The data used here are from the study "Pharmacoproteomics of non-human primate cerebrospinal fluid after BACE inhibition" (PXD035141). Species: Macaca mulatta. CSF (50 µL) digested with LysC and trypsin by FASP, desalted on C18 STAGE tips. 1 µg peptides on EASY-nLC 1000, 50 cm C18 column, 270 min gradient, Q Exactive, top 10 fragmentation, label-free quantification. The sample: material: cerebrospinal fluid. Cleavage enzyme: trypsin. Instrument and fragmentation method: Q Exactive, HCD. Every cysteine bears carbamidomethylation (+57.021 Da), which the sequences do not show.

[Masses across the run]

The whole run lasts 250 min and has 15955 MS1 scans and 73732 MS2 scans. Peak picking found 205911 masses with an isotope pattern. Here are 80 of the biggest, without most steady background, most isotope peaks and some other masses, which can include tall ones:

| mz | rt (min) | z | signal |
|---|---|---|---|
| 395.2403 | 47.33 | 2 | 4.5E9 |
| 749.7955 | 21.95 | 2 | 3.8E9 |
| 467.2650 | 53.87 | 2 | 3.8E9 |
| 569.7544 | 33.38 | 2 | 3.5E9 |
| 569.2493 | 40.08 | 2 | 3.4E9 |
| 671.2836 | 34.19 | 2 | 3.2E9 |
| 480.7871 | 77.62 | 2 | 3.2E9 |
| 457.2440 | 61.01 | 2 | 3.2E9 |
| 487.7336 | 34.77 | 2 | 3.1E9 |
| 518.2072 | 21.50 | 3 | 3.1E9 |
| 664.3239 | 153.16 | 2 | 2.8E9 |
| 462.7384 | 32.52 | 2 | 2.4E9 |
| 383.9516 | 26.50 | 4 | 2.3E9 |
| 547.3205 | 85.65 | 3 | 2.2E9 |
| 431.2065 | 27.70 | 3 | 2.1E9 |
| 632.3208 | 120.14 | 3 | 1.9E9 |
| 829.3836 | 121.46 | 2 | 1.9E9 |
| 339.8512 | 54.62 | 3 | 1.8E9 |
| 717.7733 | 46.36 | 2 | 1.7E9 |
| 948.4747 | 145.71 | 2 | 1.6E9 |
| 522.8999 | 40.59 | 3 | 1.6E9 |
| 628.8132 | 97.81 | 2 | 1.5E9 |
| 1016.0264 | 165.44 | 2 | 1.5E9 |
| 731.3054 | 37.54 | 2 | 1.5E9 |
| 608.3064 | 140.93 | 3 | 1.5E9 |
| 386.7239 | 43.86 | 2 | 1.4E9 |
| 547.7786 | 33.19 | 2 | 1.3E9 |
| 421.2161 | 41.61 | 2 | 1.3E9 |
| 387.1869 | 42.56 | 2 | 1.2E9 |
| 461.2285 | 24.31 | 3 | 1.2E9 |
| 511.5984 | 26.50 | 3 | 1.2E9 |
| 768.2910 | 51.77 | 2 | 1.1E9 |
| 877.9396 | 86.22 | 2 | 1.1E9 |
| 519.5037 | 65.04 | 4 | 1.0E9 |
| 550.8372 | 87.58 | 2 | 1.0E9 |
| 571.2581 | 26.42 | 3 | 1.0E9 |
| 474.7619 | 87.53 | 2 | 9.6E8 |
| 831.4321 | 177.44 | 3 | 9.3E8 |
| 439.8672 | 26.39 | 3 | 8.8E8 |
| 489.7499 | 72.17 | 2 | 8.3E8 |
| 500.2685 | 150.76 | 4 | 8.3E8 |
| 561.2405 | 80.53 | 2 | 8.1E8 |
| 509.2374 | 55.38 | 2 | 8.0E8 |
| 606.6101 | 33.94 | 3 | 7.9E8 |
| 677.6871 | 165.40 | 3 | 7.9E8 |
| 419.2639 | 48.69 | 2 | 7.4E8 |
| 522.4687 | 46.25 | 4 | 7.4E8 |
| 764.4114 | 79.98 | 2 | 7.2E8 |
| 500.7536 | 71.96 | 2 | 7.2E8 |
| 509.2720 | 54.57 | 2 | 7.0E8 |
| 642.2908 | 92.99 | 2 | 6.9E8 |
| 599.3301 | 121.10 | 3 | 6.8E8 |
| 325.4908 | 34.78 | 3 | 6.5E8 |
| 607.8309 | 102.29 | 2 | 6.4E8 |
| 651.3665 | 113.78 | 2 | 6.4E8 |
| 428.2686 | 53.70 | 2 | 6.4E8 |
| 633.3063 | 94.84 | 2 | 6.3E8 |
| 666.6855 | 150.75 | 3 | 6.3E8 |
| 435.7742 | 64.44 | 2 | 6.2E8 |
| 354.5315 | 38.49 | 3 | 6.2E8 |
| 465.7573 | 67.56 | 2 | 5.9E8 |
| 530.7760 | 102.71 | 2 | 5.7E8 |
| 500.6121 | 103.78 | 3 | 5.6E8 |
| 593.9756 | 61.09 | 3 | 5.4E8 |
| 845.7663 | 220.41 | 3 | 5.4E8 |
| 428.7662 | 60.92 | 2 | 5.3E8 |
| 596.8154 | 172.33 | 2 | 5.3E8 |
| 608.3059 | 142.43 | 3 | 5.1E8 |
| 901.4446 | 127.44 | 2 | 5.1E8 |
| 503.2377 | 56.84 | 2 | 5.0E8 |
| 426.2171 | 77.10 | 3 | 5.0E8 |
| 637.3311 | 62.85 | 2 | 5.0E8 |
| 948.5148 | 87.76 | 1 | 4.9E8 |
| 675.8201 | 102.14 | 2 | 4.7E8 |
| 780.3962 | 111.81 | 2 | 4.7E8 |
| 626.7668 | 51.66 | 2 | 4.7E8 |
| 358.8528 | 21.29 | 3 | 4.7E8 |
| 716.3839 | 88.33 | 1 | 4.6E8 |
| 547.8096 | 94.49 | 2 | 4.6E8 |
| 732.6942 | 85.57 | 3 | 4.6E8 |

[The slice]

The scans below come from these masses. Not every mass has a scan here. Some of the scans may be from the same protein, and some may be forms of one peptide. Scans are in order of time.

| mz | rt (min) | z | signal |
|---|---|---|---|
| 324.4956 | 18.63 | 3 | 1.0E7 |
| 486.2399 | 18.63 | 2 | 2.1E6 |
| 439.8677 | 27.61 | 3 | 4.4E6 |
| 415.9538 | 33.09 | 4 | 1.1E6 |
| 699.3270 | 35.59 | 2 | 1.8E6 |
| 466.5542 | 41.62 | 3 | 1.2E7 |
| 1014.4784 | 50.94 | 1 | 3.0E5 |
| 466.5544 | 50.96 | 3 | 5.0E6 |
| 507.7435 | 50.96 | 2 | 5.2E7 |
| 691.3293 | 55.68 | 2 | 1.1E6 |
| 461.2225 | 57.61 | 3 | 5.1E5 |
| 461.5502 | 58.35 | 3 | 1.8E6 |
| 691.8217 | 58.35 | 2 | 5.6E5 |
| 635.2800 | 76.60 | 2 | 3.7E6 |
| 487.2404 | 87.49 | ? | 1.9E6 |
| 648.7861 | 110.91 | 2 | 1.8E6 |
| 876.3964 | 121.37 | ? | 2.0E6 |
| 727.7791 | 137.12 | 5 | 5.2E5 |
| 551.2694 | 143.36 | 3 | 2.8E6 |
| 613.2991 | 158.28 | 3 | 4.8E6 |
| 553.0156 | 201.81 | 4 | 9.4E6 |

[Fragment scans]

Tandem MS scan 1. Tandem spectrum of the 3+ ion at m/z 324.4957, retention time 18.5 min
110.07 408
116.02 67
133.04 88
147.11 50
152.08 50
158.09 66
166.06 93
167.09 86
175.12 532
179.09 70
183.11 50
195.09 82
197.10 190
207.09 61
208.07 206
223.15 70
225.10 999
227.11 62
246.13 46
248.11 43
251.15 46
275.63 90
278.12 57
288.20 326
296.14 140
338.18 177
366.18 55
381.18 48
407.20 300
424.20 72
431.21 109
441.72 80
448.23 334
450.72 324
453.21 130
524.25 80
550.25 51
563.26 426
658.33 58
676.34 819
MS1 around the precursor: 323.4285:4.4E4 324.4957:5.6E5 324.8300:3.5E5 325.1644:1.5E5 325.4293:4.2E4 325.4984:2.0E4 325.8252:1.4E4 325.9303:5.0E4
Proposed sequence: ASHLDCIR
P(correct): 0.99
Source protein: Serotransferrin (TF, F7DHR8)
Fragment matches: 175.12 is y1; 288.20 is y2; 448.23 is y3; 563.26 is y4; 676.34 is y5; 407.20 is y6²⁺; 450.72 is y7²⁺; 296.14 is b3; 524.25 is b5; 158.09 is y1-NH3; 431.21 is y3-NH3; 658.33 is y5-H2O; 441.72 is y7-H2O²⁺; 278.12 is b3-H2O; 197.10 is int SH-CO; 207.09 is int SH-H2O; 223.15 is int HL-CO; 225.10 is int SH; 251.15 is int HL; 338.18 is int SHL; 366.18 is int HLD; 453.21 is int SHLD; 110.07 is H immonium; 133.04 is C(cam) immonium

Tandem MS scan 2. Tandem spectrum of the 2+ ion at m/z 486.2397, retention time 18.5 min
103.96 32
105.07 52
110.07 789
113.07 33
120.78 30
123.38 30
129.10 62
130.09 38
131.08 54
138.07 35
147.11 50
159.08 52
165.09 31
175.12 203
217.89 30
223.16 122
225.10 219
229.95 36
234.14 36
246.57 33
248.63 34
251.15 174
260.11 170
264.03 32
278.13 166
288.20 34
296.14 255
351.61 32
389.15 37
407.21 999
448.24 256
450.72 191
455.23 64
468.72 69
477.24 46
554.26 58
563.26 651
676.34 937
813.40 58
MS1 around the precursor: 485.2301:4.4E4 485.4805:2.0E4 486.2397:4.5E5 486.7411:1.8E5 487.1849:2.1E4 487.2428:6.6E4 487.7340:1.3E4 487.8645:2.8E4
The same neutral mass as scan 1, at another charge and at about the same time. The peaks in common include scan 1's b3, y1, y2, y3, y4, y5, y6²⁺ and y7²⁺.
Proposed sequence: ASHLDCIR
P(correct): 0.99
Source protein: Serotransferrin (TF, F7DHR8)
Fragment matches: 175.12 is y1; 288.20 is y2; 448.24 is y3; 563.26 is y4; 676.34 is y5; 813.40 is y6; 407.21 is y6²⁺; 450.72 is y7²⁺; 159.08 is b2; 296.14 is b3; 278.13 is b3-H2O; 131.08 is a2; 477.24 is precursor-H2O²⁺; 223.16 is int HL-CO; 225.10 is int SH; 251.15 is int HL; 389.15 is int LDC; 110.07 is H immonium

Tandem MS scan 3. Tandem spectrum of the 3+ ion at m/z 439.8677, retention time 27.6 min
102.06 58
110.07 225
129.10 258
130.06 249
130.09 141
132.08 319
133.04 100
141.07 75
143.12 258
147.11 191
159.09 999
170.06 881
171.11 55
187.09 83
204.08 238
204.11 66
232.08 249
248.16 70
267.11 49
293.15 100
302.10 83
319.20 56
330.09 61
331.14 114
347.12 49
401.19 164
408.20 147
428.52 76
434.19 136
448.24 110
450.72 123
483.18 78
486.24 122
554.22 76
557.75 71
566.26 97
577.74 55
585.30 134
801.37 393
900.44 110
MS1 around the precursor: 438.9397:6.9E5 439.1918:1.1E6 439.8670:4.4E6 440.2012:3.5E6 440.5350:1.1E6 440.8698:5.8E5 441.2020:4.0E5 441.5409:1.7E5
Proposed sequence: WCAVSEHEATK
P(correct): 0.99
Source protein: Serotransferrin (TF, F7DHR8)
Fragment matches: 147.11 is y1; 248.16 is y2; 319.20 is y3; 448.24 is y4; 585.30 is y5; 293.15 is y5²⁺; 801.37 is y7; 401.19 is y7²⁺; 900.44 is y8; 450.72 is y8²⁺; 486.24 is y9²⁺; 566.26 is y10²⁺; 347.12 is b2; 129.10 is y1-H2O; 130.09 is y1-NH3; 557.75 is y10-NH3²⁺; 434.19 is precursor-NH3³⁺; 143.12 is int AV-CO; 171.11 is int AV; 204.08 is int CA-CO; 232.08 is int CA; 267.11 is int EH; 331.14 is int CAV; 483.18 is int SEHE; 102.06 is E immonium; 110.07 is H immonium; 133.04 is C(cam) immonium; 159.09 is W immonium

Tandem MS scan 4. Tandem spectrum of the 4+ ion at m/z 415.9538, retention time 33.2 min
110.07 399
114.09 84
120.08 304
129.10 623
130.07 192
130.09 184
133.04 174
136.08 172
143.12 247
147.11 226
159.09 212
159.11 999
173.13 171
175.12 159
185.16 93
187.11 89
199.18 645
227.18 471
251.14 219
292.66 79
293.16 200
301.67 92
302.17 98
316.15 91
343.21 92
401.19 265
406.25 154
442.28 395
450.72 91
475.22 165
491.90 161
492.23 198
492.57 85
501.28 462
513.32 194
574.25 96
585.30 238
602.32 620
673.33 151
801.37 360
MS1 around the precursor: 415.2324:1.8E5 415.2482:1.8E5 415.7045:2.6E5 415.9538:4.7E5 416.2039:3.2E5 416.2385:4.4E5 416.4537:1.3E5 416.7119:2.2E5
Proposed sequence: SVRWCAVSEHEATK via the M+1 peak
P(correct): 0.90
Source protein: Serotransferrin (TF, F7DHR8)
Fragment matches: 147.11 is y1; 585.30 is y5; 293.16 is y5²⁺; 801.37 is y7; 401.19 is y7²⁺; 450.72 is y8²⁺; 491.90 is y12³⁺; 187.11 is b2; 343.21 is b3; 129.10 is y1-H2O; 130.09 is y1-NH3; 302.17 is y3-NH3; 159.11 is a2; 316.15 is int VSE; 574.25 is int RWCA; 110.07 is H immonium; 133.04 is C(cam) immonium; 159.09 is W immonium; 492.23 is y12³⁺+i

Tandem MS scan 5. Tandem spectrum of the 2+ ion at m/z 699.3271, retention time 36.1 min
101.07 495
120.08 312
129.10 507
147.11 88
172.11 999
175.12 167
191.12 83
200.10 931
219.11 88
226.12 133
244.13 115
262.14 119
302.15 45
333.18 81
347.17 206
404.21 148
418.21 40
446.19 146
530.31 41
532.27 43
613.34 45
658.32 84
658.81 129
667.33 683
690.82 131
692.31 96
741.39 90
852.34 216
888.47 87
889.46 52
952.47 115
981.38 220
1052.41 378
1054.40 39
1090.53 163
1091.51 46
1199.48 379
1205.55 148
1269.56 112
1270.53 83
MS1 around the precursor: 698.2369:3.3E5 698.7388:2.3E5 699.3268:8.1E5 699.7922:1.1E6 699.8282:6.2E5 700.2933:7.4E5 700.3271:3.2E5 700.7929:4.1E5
Proposed sequence: KDSDFQM[Oxidation]NQLR
P(correct): 0.99
Source protein: Serotransferrin (TF, F7DHR8)
Fragment matches: 175.12 is y1; 530.31 is y4; 952.47 is y7; 1269.56 is y10; 244.13 is b2; 446.19 is b4; 613.34 is y5-CH4SO; 888.47 is y7-CH4SO; 1090.53 is y9-CH4SO; 1205.55 is y10-CH4SO; 226.12 is b2-H2O; 667.33 is precursor-CH4SO²⁺; 690.82 is precursor-NH3²⁺; 101.07 is Q immonium; 120.08 is F immonium

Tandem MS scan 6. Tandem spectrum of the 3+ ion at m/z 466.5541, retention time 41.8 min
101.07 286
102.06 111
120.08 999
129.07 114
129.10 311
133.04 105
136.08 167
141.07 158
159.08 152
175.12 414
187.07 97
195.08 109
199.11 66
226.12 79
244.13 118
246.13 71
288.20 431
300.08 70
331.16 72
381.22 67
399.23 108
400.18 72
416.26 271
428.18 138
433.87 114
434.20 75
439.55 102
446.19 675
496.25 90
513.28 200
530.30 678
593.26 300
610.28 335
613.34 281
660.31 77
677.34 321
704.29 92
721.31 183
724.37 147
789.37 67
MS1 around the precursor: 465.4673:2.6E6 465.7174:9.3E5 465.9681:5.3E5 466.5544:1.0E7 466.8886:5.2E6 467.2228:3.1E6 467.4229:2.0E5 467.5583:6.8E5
The same neutral mass as scan 5, in a different charge state, but 6 min later. Shared peaks include scan 5's b2, b4, y1 and y4.
Proposed sequence: KDSDFQM[Oxidation]NQLR
P(correct): 0.99
Source protein: Serotransferrin (TF, F7DHR8)
Fragment matches: 175.12 is y1; 288.20 is y2; 416.26 is y3; 530.30 is y4; 677.34 is y5; 244.13 is b2; 331.16 is b3; 446.19 is b4; 593.26 is b5; 721.31 is b6; 399.23 is y3-NH3; 513.28 is y4-NH3; 613.34 is y5-CH4SO; 660.31 is y5-NH3; 226.12 is b2-H2O; 428.18 is b4-H2O; 704.29 is b6-NH3; 101.07 is Q immonium; 120.08 is F immonium

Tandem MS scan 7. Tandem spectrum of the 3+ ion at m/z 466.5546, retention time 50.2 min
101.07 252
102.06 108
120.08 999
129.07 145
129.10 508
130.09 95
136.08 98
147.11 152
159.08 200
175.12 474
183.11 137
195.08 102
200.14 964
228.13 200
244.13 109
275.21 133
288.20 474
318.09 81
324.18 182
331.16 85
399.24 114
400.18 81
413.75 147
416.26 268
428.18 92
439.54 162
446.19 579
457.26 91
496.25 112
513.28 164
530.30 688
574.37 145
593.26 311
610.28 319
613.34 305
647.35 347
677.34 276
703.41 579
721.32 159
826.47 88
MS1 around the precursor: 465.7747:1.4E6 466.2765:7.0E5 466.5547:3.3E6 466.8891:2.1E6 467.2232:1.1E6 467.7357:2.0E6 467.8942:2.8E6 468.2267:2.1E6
The same precursor as scan 6, but 8 min later. The peaks in common include that scan's b4, b5, b6, y1, y2, y3, y4 and y5.
Proposed sequence: KDSDFQM[Oxidation]NQLR
P(correct): 0.99
Source protein: Serotransferrin (TF, F7DHR8)
Fragment matches: 175.12 is y1; 288.20 is y2; 416.26 is y3; 530.30 is y4; 677.34 is y5; 244.13 is b2; 331.16 is b3; 446.19 is b4; 593.26 is b5; 721.32 is b6; 399.24 is y3-NH3; 513.28 is y4-NH3; 613.34 is y5-CH4SO; 428.18 is b4-H2O; 318.09 is int DSD; 101.07 is Q immonium; 120.08 is F immonium

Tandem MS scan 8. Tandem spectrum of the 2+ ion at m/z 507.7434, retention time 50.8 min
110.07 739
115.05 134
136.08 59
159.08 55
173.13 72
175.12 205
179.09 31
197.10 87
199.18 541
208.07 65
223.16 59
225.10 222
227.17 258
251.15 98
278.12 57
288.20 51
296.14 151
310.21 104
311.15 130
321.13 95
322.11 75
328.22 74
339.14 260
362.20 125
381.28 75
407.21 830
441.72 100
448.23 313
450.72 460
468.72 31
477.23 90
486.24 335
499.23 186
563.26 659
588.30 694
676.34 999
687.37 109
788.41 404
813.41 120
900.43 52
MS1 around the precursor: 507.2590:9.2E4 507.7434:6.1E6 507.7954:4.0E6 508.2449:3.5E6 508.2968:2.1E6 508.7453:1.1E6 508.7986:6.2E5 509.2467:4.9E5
Compared with scan 1, this peptide measures about 43.01 Da heavier. Shared peaks include that scan's y1, y2, y3, y4, y5, y6²⁺ and y7²⁺. Moved by the same mass: that scan's b3 to 339.14.
Proposed sequence: [Carbamyl]-ASHLDCIR
P(correct): 0.90
Source protein: Serotransferrin (TF, F7DHR8)
Fragment matches: 175.12 is y1; 288.20 is y2; 448.23 is y3; 563.26 is y4; 676.34 is y5; 813.41 is y6; 407.21 is y6²⁺; 900.43 is y7; 450.72 is y7²⁺; 115.05 is b1; 339.14 is b3; 441.72 is y7-H2O²⁺; 321.13 is b3-H2O; 311.15 is a3; 499.23 is precursor-NH3²⁺; 197.10 is int SH-CO; 223.16 is int HL-CO; 225.10 is int SH; 251.15 is int HL; 110.07 is H immonium

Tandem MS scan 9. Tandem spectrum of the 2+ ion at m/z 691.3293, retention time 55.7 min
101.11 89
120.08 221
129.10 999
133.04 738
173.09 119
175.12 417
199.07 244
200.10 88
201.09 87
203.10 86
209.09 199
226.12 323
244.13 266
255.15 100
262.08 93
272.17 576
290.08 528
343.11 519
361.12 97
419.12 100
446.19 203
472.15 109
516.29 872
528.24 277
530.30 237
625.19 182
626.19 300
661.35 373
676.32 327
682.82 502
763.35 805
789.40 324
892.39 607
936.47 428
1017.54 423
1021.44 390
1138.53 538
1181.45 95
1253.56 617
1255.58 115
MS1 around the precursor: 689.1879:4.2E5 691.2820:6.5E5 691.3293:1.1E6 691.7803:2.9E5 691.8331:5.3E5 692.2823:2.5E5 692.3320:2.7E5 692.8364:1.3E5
Against scan 5, this peptide measures about 16.00 Da lighter. Shared peaks include that scan's b2, b4, y1 and y4. Shifted by that mass: that scan's y7 to 936.47, y10 to 1253.56.
Proposed sequence: KDSDFQMNQLR
P(correct): 0.99
Source protein: Serotransferrin (TF, F7DHR8)
Fragment matches: 175.12 is y1; 530.30 is y4; 661.35 is y5; 789.40 is y6; 936.47 is y7; 1138.53 is y9; 1253.56 is y10; 244.13 is b2; 446.19 is b4; 226.12 is b2-H2O; 101.11 is a1; 682.82 is precursor-NH3²⁺; 120.08 is F immonium
Likely interfering peptide: EACEESCPFPR/2 at m/z 691.28, with 201.09 is b2; 272.17 is y2; 361.12 is b3; 516.29 is y4; 676.32 is y5; 763.35 is y6; 892.39 is y7; 1021.44 is y8

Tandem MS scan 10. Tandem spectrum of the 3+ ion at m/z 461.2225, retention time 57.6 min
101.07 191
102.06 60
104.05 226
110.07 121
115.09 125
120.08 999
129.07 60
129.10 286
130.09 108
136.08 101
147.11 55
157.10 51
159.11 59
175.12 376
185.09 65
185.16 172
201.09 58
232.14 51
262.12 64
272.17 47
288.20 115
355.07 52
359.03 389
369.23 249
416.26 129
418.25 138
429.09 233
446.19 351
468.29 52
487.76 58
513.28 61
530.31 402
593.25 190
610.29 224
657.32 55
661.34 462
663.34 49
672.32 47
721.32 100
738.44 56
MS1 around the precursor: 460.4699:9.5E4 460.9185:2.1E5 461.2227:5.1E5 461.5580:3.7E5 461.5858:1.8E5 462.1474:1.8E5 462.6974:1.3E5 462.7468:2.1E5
The same neutral mass as scan 9, in a different charge state, but 2 min later. Recurring here: that scan's b4, y1, y4 and y5.
Proposed sequence: KDSDFQMNQLR
P(correct): 0.99
Source protein: Serotransferrin (TF, F7DHR8)
Fragment matches: 175.12 is y1; 288.20 is y2; 416.26 is y3; 530.31 is y4; 661.34 is y5; 446.19 is b4; 593.25 is b5; 721.32 is b6; 513.28 is y4-NH3; 101.07 is Q immonium; 104.05 is M immonium; 120.08 is F immonium

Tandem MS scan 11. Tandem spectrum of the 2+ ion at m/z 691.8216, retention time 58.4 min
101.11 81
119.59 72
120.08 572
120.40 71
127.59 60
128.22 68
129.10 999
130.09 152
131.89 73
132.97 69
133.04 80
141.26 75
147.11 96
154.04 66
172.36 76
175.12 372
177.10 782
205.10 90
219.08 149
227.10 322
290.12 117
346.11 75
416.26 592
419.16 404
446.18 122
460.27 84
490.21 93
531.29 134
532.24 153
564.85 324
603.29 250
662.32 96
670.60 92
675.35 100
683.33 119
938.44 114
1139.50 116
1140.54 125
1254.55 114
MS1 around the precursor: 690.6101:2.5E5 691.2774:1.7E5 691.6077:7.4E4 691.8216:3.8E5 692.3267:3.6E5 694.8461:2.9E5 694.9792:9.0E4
Against scan 10, this peptide measures about 0.98 Da heavier. Shared peaks include scan 10's b4, y1 and y3. Moved by the same mass: scan 10's y4 to 531.29, y5 to 662.32.
Proposed sequence: KDSDFQMN[Deamidated]QLR
P(correct): 0.98
Source protein: Serotransferrin (TF, F7DHR8)
Fragment matches: 175.12 is y1; 416.26 is y3; 531.29 is y4; 662.32 is y5; 1139.50 is y9; 1254.55 is y10; 446.18 is b4; 227.10 is b2-NH3; 101.11 is a1; 120.08 is F immonium

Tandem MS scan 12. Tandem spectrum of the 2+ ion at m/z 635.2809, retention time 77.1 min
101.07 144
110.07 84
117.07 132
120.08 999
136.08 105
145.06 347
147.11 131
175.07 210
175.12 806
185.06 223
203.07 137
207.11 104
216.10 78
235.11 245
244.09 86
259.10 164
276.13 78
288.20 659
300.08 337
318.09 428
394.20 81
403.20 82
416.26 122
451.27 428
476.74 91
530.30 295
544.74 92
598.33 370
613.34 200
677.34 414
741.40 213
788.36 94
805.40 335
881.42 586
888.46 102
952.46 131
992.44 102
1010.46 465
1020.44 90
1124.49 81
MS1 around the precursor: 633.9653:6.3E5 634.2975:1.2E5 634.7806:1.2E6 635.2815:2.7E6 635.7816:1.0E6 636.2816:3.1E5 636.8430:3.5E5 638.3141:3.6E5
Compared with scan 5, this peptide measures about 128.09 Da lighter. Shared peaks include that scan's y1, y4 and y7. Moved by the same mass: scan 5's b4 to 318.09 (b3 here).
Proposed sequence: DSDFQM[Oxidation]NQLR
P(correct): 0.99
Source protein: Serotransferrin (TF, F7DHR8)
Fragment matches: 175.12 is y1; 288.20 is y2; 416.26 is y3; 530.30 is y4; 677.34 is y5; 805.40 is y6; 403.20 is y6²⁺; 952.46 is y7; 476.74 is y7²⁺; 203.07 is b2; 318.09 is b3; 613.34 is y5-CH4SO; 741.40 is y6-CH4SO; 788.36 is y6-NH3; 185.06 is b2-H2O; 300.08 is b3-H2O; 175.07 is a2; 276.13 is int FQ; 101.07 is Q immonium; 120.08 is F immonium

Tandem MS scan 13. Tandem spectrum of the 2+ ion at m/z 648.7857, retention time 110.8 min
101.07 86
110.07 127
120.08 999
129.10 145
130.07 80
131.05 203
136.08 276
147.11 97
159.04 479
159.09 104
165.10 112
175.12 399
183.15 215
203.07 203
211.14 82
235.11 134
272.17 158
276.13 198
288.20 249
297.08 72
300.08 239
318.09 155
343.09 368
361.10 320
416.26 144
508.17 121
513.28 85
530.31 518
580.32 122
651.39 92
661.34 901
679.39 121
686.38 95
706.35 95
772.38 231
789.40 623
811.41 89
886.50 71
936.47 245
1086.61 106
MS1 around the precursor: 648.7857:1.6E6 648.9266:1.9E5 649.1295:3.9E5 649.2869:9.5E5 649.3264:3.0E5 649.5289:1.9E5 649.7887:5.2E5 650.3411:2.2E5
Against scan 12, the neutral mass is about 27.01 Da heavier. Recurring here: that scan's y1, y2, y3 and y4.
Proposed sequence: [Carbamyl]-DSDFQMNQLR
P(correct): 0.85
Not ruled out: another sequence or form (0.15)
Source protein: Serotransferrin (TF, F7DHR8)
Fragment matches: 175.12 is y1; 288.20 is y2; 416.26 is y3; 530.31 is y4; 661.34 is y5; 789.40 is y6; 936.47 is y7; 159.04 is b1; 361.10 is b3; 508.17 is b4; 513.28 is y4-NH3; 772.38 is y6-NH3; 343.09 is b3-H2O; 131.05 is a1; 203.07 is int SD; 276.13 is int FQ; 101.07 is Q immonium; 120.08 is F immonium

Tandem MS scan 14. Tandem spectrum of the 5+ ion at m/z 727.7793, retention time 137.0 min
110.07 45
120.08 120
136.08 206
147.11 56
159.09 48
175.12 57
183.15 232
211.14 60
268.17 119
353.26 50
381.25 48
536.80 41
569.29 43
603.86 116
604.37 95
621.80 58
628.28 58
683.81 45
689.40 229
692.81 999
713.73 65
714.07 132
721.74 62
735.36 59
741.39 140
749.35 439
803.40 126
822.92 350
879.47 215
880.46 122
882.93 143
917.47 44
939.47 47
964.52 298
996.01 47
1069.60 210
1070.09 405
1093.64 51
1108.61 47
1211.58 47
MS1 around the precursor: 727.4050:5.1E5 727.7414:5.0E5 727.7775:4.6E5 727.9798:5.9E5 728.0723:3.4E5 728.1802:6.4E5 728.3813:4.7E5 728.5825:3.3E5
Proposed sequence: SCHTGLGRSAGWNIPIGLLYCDLPEPRKPLEK
P(correct): 0.90
Source protein: Serotransferrin (TF, F7DHR8)
Fragment matches: 147.11 is y1; 1093.64 is y9; 603.86 is y10²⁺; 741.39 is y12²⁺; 822.92 is y13²⁺; 879.47 is y14²⁺; 964.52 is y16²⁺; 1069.60 is y18²⁺; 692.81 is b13²⁺; 749.35 is b14²⁺; 882.93 is b17²⁺; 939.47 is b18²⁺; 996.01 is b19²⁺; 683.81 is b13-H2O²⁺; 183.15 is int IP-CO; 211.14 is int IP; 268.17 is int PIG; 381.25 is int IPIG; 110.07 is H immonium; 136.08 is Y immonium; 159.09 is W immonium

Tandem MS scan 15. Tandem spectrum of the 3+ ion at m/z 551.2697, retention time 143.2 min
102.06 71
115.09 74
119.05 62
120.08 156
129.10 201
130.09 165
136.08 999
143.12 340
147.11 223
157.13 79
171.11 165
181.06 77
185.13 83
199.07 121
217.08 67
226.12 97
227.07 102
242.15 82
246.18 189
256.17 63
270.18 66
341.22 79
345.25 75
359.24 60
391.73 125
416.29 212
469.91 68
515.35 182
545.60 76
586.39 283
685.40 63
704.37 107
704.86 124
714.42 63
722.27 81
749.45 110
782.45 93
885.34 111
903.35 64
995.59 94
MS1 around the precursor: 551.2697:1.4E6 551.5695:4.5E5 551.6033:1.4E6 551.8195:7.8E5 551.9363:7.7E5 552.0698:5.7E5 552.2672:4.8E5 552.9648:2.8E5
Proposed sequence: EDPQTFYYAVAVVK plus a sodium ion in place of a proton (+21.982 Da), site not determined
P(correct): 0.90
Source protein: Serotransferrin (TF, F7DHR8)
Fragment matches: 147.11 is y1; 246.18 is y2; 345.25 is y3; 416.29 is y4; 515.35 is y5; 586.39 is y6; 749.45 is y7; 903.35 is b7; 129.10 is y1-H2O; 130.09 is y1-NH3; 722.27 is b6-H2O; 885.34 is b7-H2O; 545.60 is precursor-NH3³⁺; 143.12 is int AV-CO; 171.11 is int AV; 226.12 is int PQ; 242.15 is int AVA; 270.18 is int VAV; 341.22 is int AVAV; 120.08 is F immonium; 136.08 is Y immonium

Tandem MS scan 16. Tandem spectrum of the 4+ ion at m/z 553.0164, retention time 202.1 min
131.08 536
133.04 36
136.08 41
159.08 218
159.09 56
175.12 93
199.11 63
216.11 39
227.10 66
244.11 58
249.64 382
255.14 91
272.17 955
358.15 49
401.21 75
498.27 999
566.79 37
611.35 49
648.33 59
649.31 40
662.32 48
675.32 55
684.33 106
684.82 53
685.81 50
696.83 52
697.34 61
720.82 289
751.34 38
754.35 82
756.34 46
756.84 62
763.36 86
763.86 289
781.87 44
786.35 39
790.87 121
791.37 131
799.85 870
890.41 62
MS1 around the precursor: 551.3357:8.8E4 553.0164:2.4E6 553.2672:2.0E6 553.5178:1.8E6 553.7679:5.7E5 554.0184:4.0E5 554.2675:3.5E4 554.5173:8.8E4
Proposed sequence: SAGWNIPIGLLYCDLPEPR and a calcium ion in place of two protons (+37.947 Da), position not fixed by the fragments
P(correct): 0.40
Not ruled out: another sequence or form (0.60)
Source protein: Serotransferrin (TF, F7DHR8), if the peptide is right
Fragment matches: 175.12 is y1; 272.17 is y2; 401.21 is y3; 498.27 is y4; 249.64 is y4²⁺; 611.35 is y5; 685.81 is y11²⁺; 790.87 is y13²⁺; 159.08 is b2; 255.14 is y2-NH3; 781.87 is y13-H2O²⁺; 131.08 is a2; 199.11 is int PE-CO; 216.11 is int GW-CO; 227.10 is int PE; 244.11 is int GW; 358.15 is int GWN; 133.04 is C(cam) immonium; 136.08 is Y immonium; 159.09 is W immonium; 791.37 is y13²⁺+i

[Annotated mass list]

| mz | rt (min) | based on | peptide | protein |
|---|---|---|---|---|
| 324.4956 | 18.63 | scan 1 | ASHLDCIR | Serotransferrin (F7DHR8) |
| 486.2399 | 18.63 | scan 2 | ASHLDCIR | Serotransferrin (F7DHR8) |
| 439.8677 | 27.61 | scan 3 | WCAVSEHEATK | Serotransferrin (F7DHR8) |
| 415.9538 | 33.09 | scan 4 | SVRWCAVSEHEATK via the M+1 peak | Serotransferrin (F7DHR8) |
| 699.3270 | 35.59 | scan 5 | KDSDFQM[Oxidation]NQLR | Serotransferrin (F7DHR8) |
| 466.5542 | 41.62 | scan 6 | KDSDFQM[Oxidation]NQLR | Serotransferrin (F7DHR8) |
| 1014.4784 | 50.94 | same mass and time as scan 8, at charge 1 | [Carbamyl]-ASHLDCIR | Serotransferrin (F7DHR8) |
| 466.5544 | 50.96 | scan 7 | KDSDFQM[Oxidation]NQLR | Serotransferrin (F7DHR8) |
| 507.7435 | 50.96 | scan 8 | [Carbamyl]-ASHLDCIR | Serotransferrin (F7DHR8) |
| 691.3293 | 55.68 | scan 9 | KDSDFQMNQLR | Serotransferrin (F7DHR8) |
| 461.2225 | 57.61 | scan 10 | KDSDFQMNQLR | Serotransferrin (F7DHR8) |
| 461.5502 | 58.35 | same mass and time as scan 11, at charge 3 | KDSDFQMN[Deamidated]QLR | Serotransferrin (F7DHR8) |
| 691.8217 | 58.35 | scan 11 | KDSDFQMN[Deamidated]QLR | Serotransferrin (F7DHR8) |
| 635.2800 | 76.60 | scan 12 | DSDFQM[Oxidation]NQLR | Serotransferrin (F7DHR8) |
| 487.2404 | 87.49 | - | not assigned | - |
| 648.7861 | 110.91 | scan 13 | [Carbamyl]-DSDFQMNQLR | Serotransferrin (F7DHR8) |
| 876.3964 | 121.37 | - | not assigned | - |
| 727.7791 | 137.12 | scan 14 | SCHTGLGRSAGWNIPIGLLYCDLPEPRKPLEK | Serotransferrin (F7DHR8) |
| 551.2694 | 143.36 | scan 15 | EDPQTFYYAVAVVK with a sodium ion in place of a proton (+21.982 Da); the site is not settled | Serotransferrin (F7DHR8) |
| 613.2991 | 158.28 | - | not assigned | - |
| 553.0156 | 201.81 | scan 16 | SAGWNIPIGLLYCDLPEPR and a calcium ion in place of two protons (+37.947 Da), position not fixed by the fragments (only a guess) | Serotransferrin (F7DHR8), if the peptide is right |

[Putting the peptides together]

- Scans 1, 2, 3, 4, 5, 6, 7, 8, 9, 10, 11, 12, 13, 14 and 15: 7 peptides of Serotransferrin (TF, F7DHR8). These scans cover residues 24-37, 62-69, 108-132 and 136-167 of its 698 residues. Scan 16 may belong here too.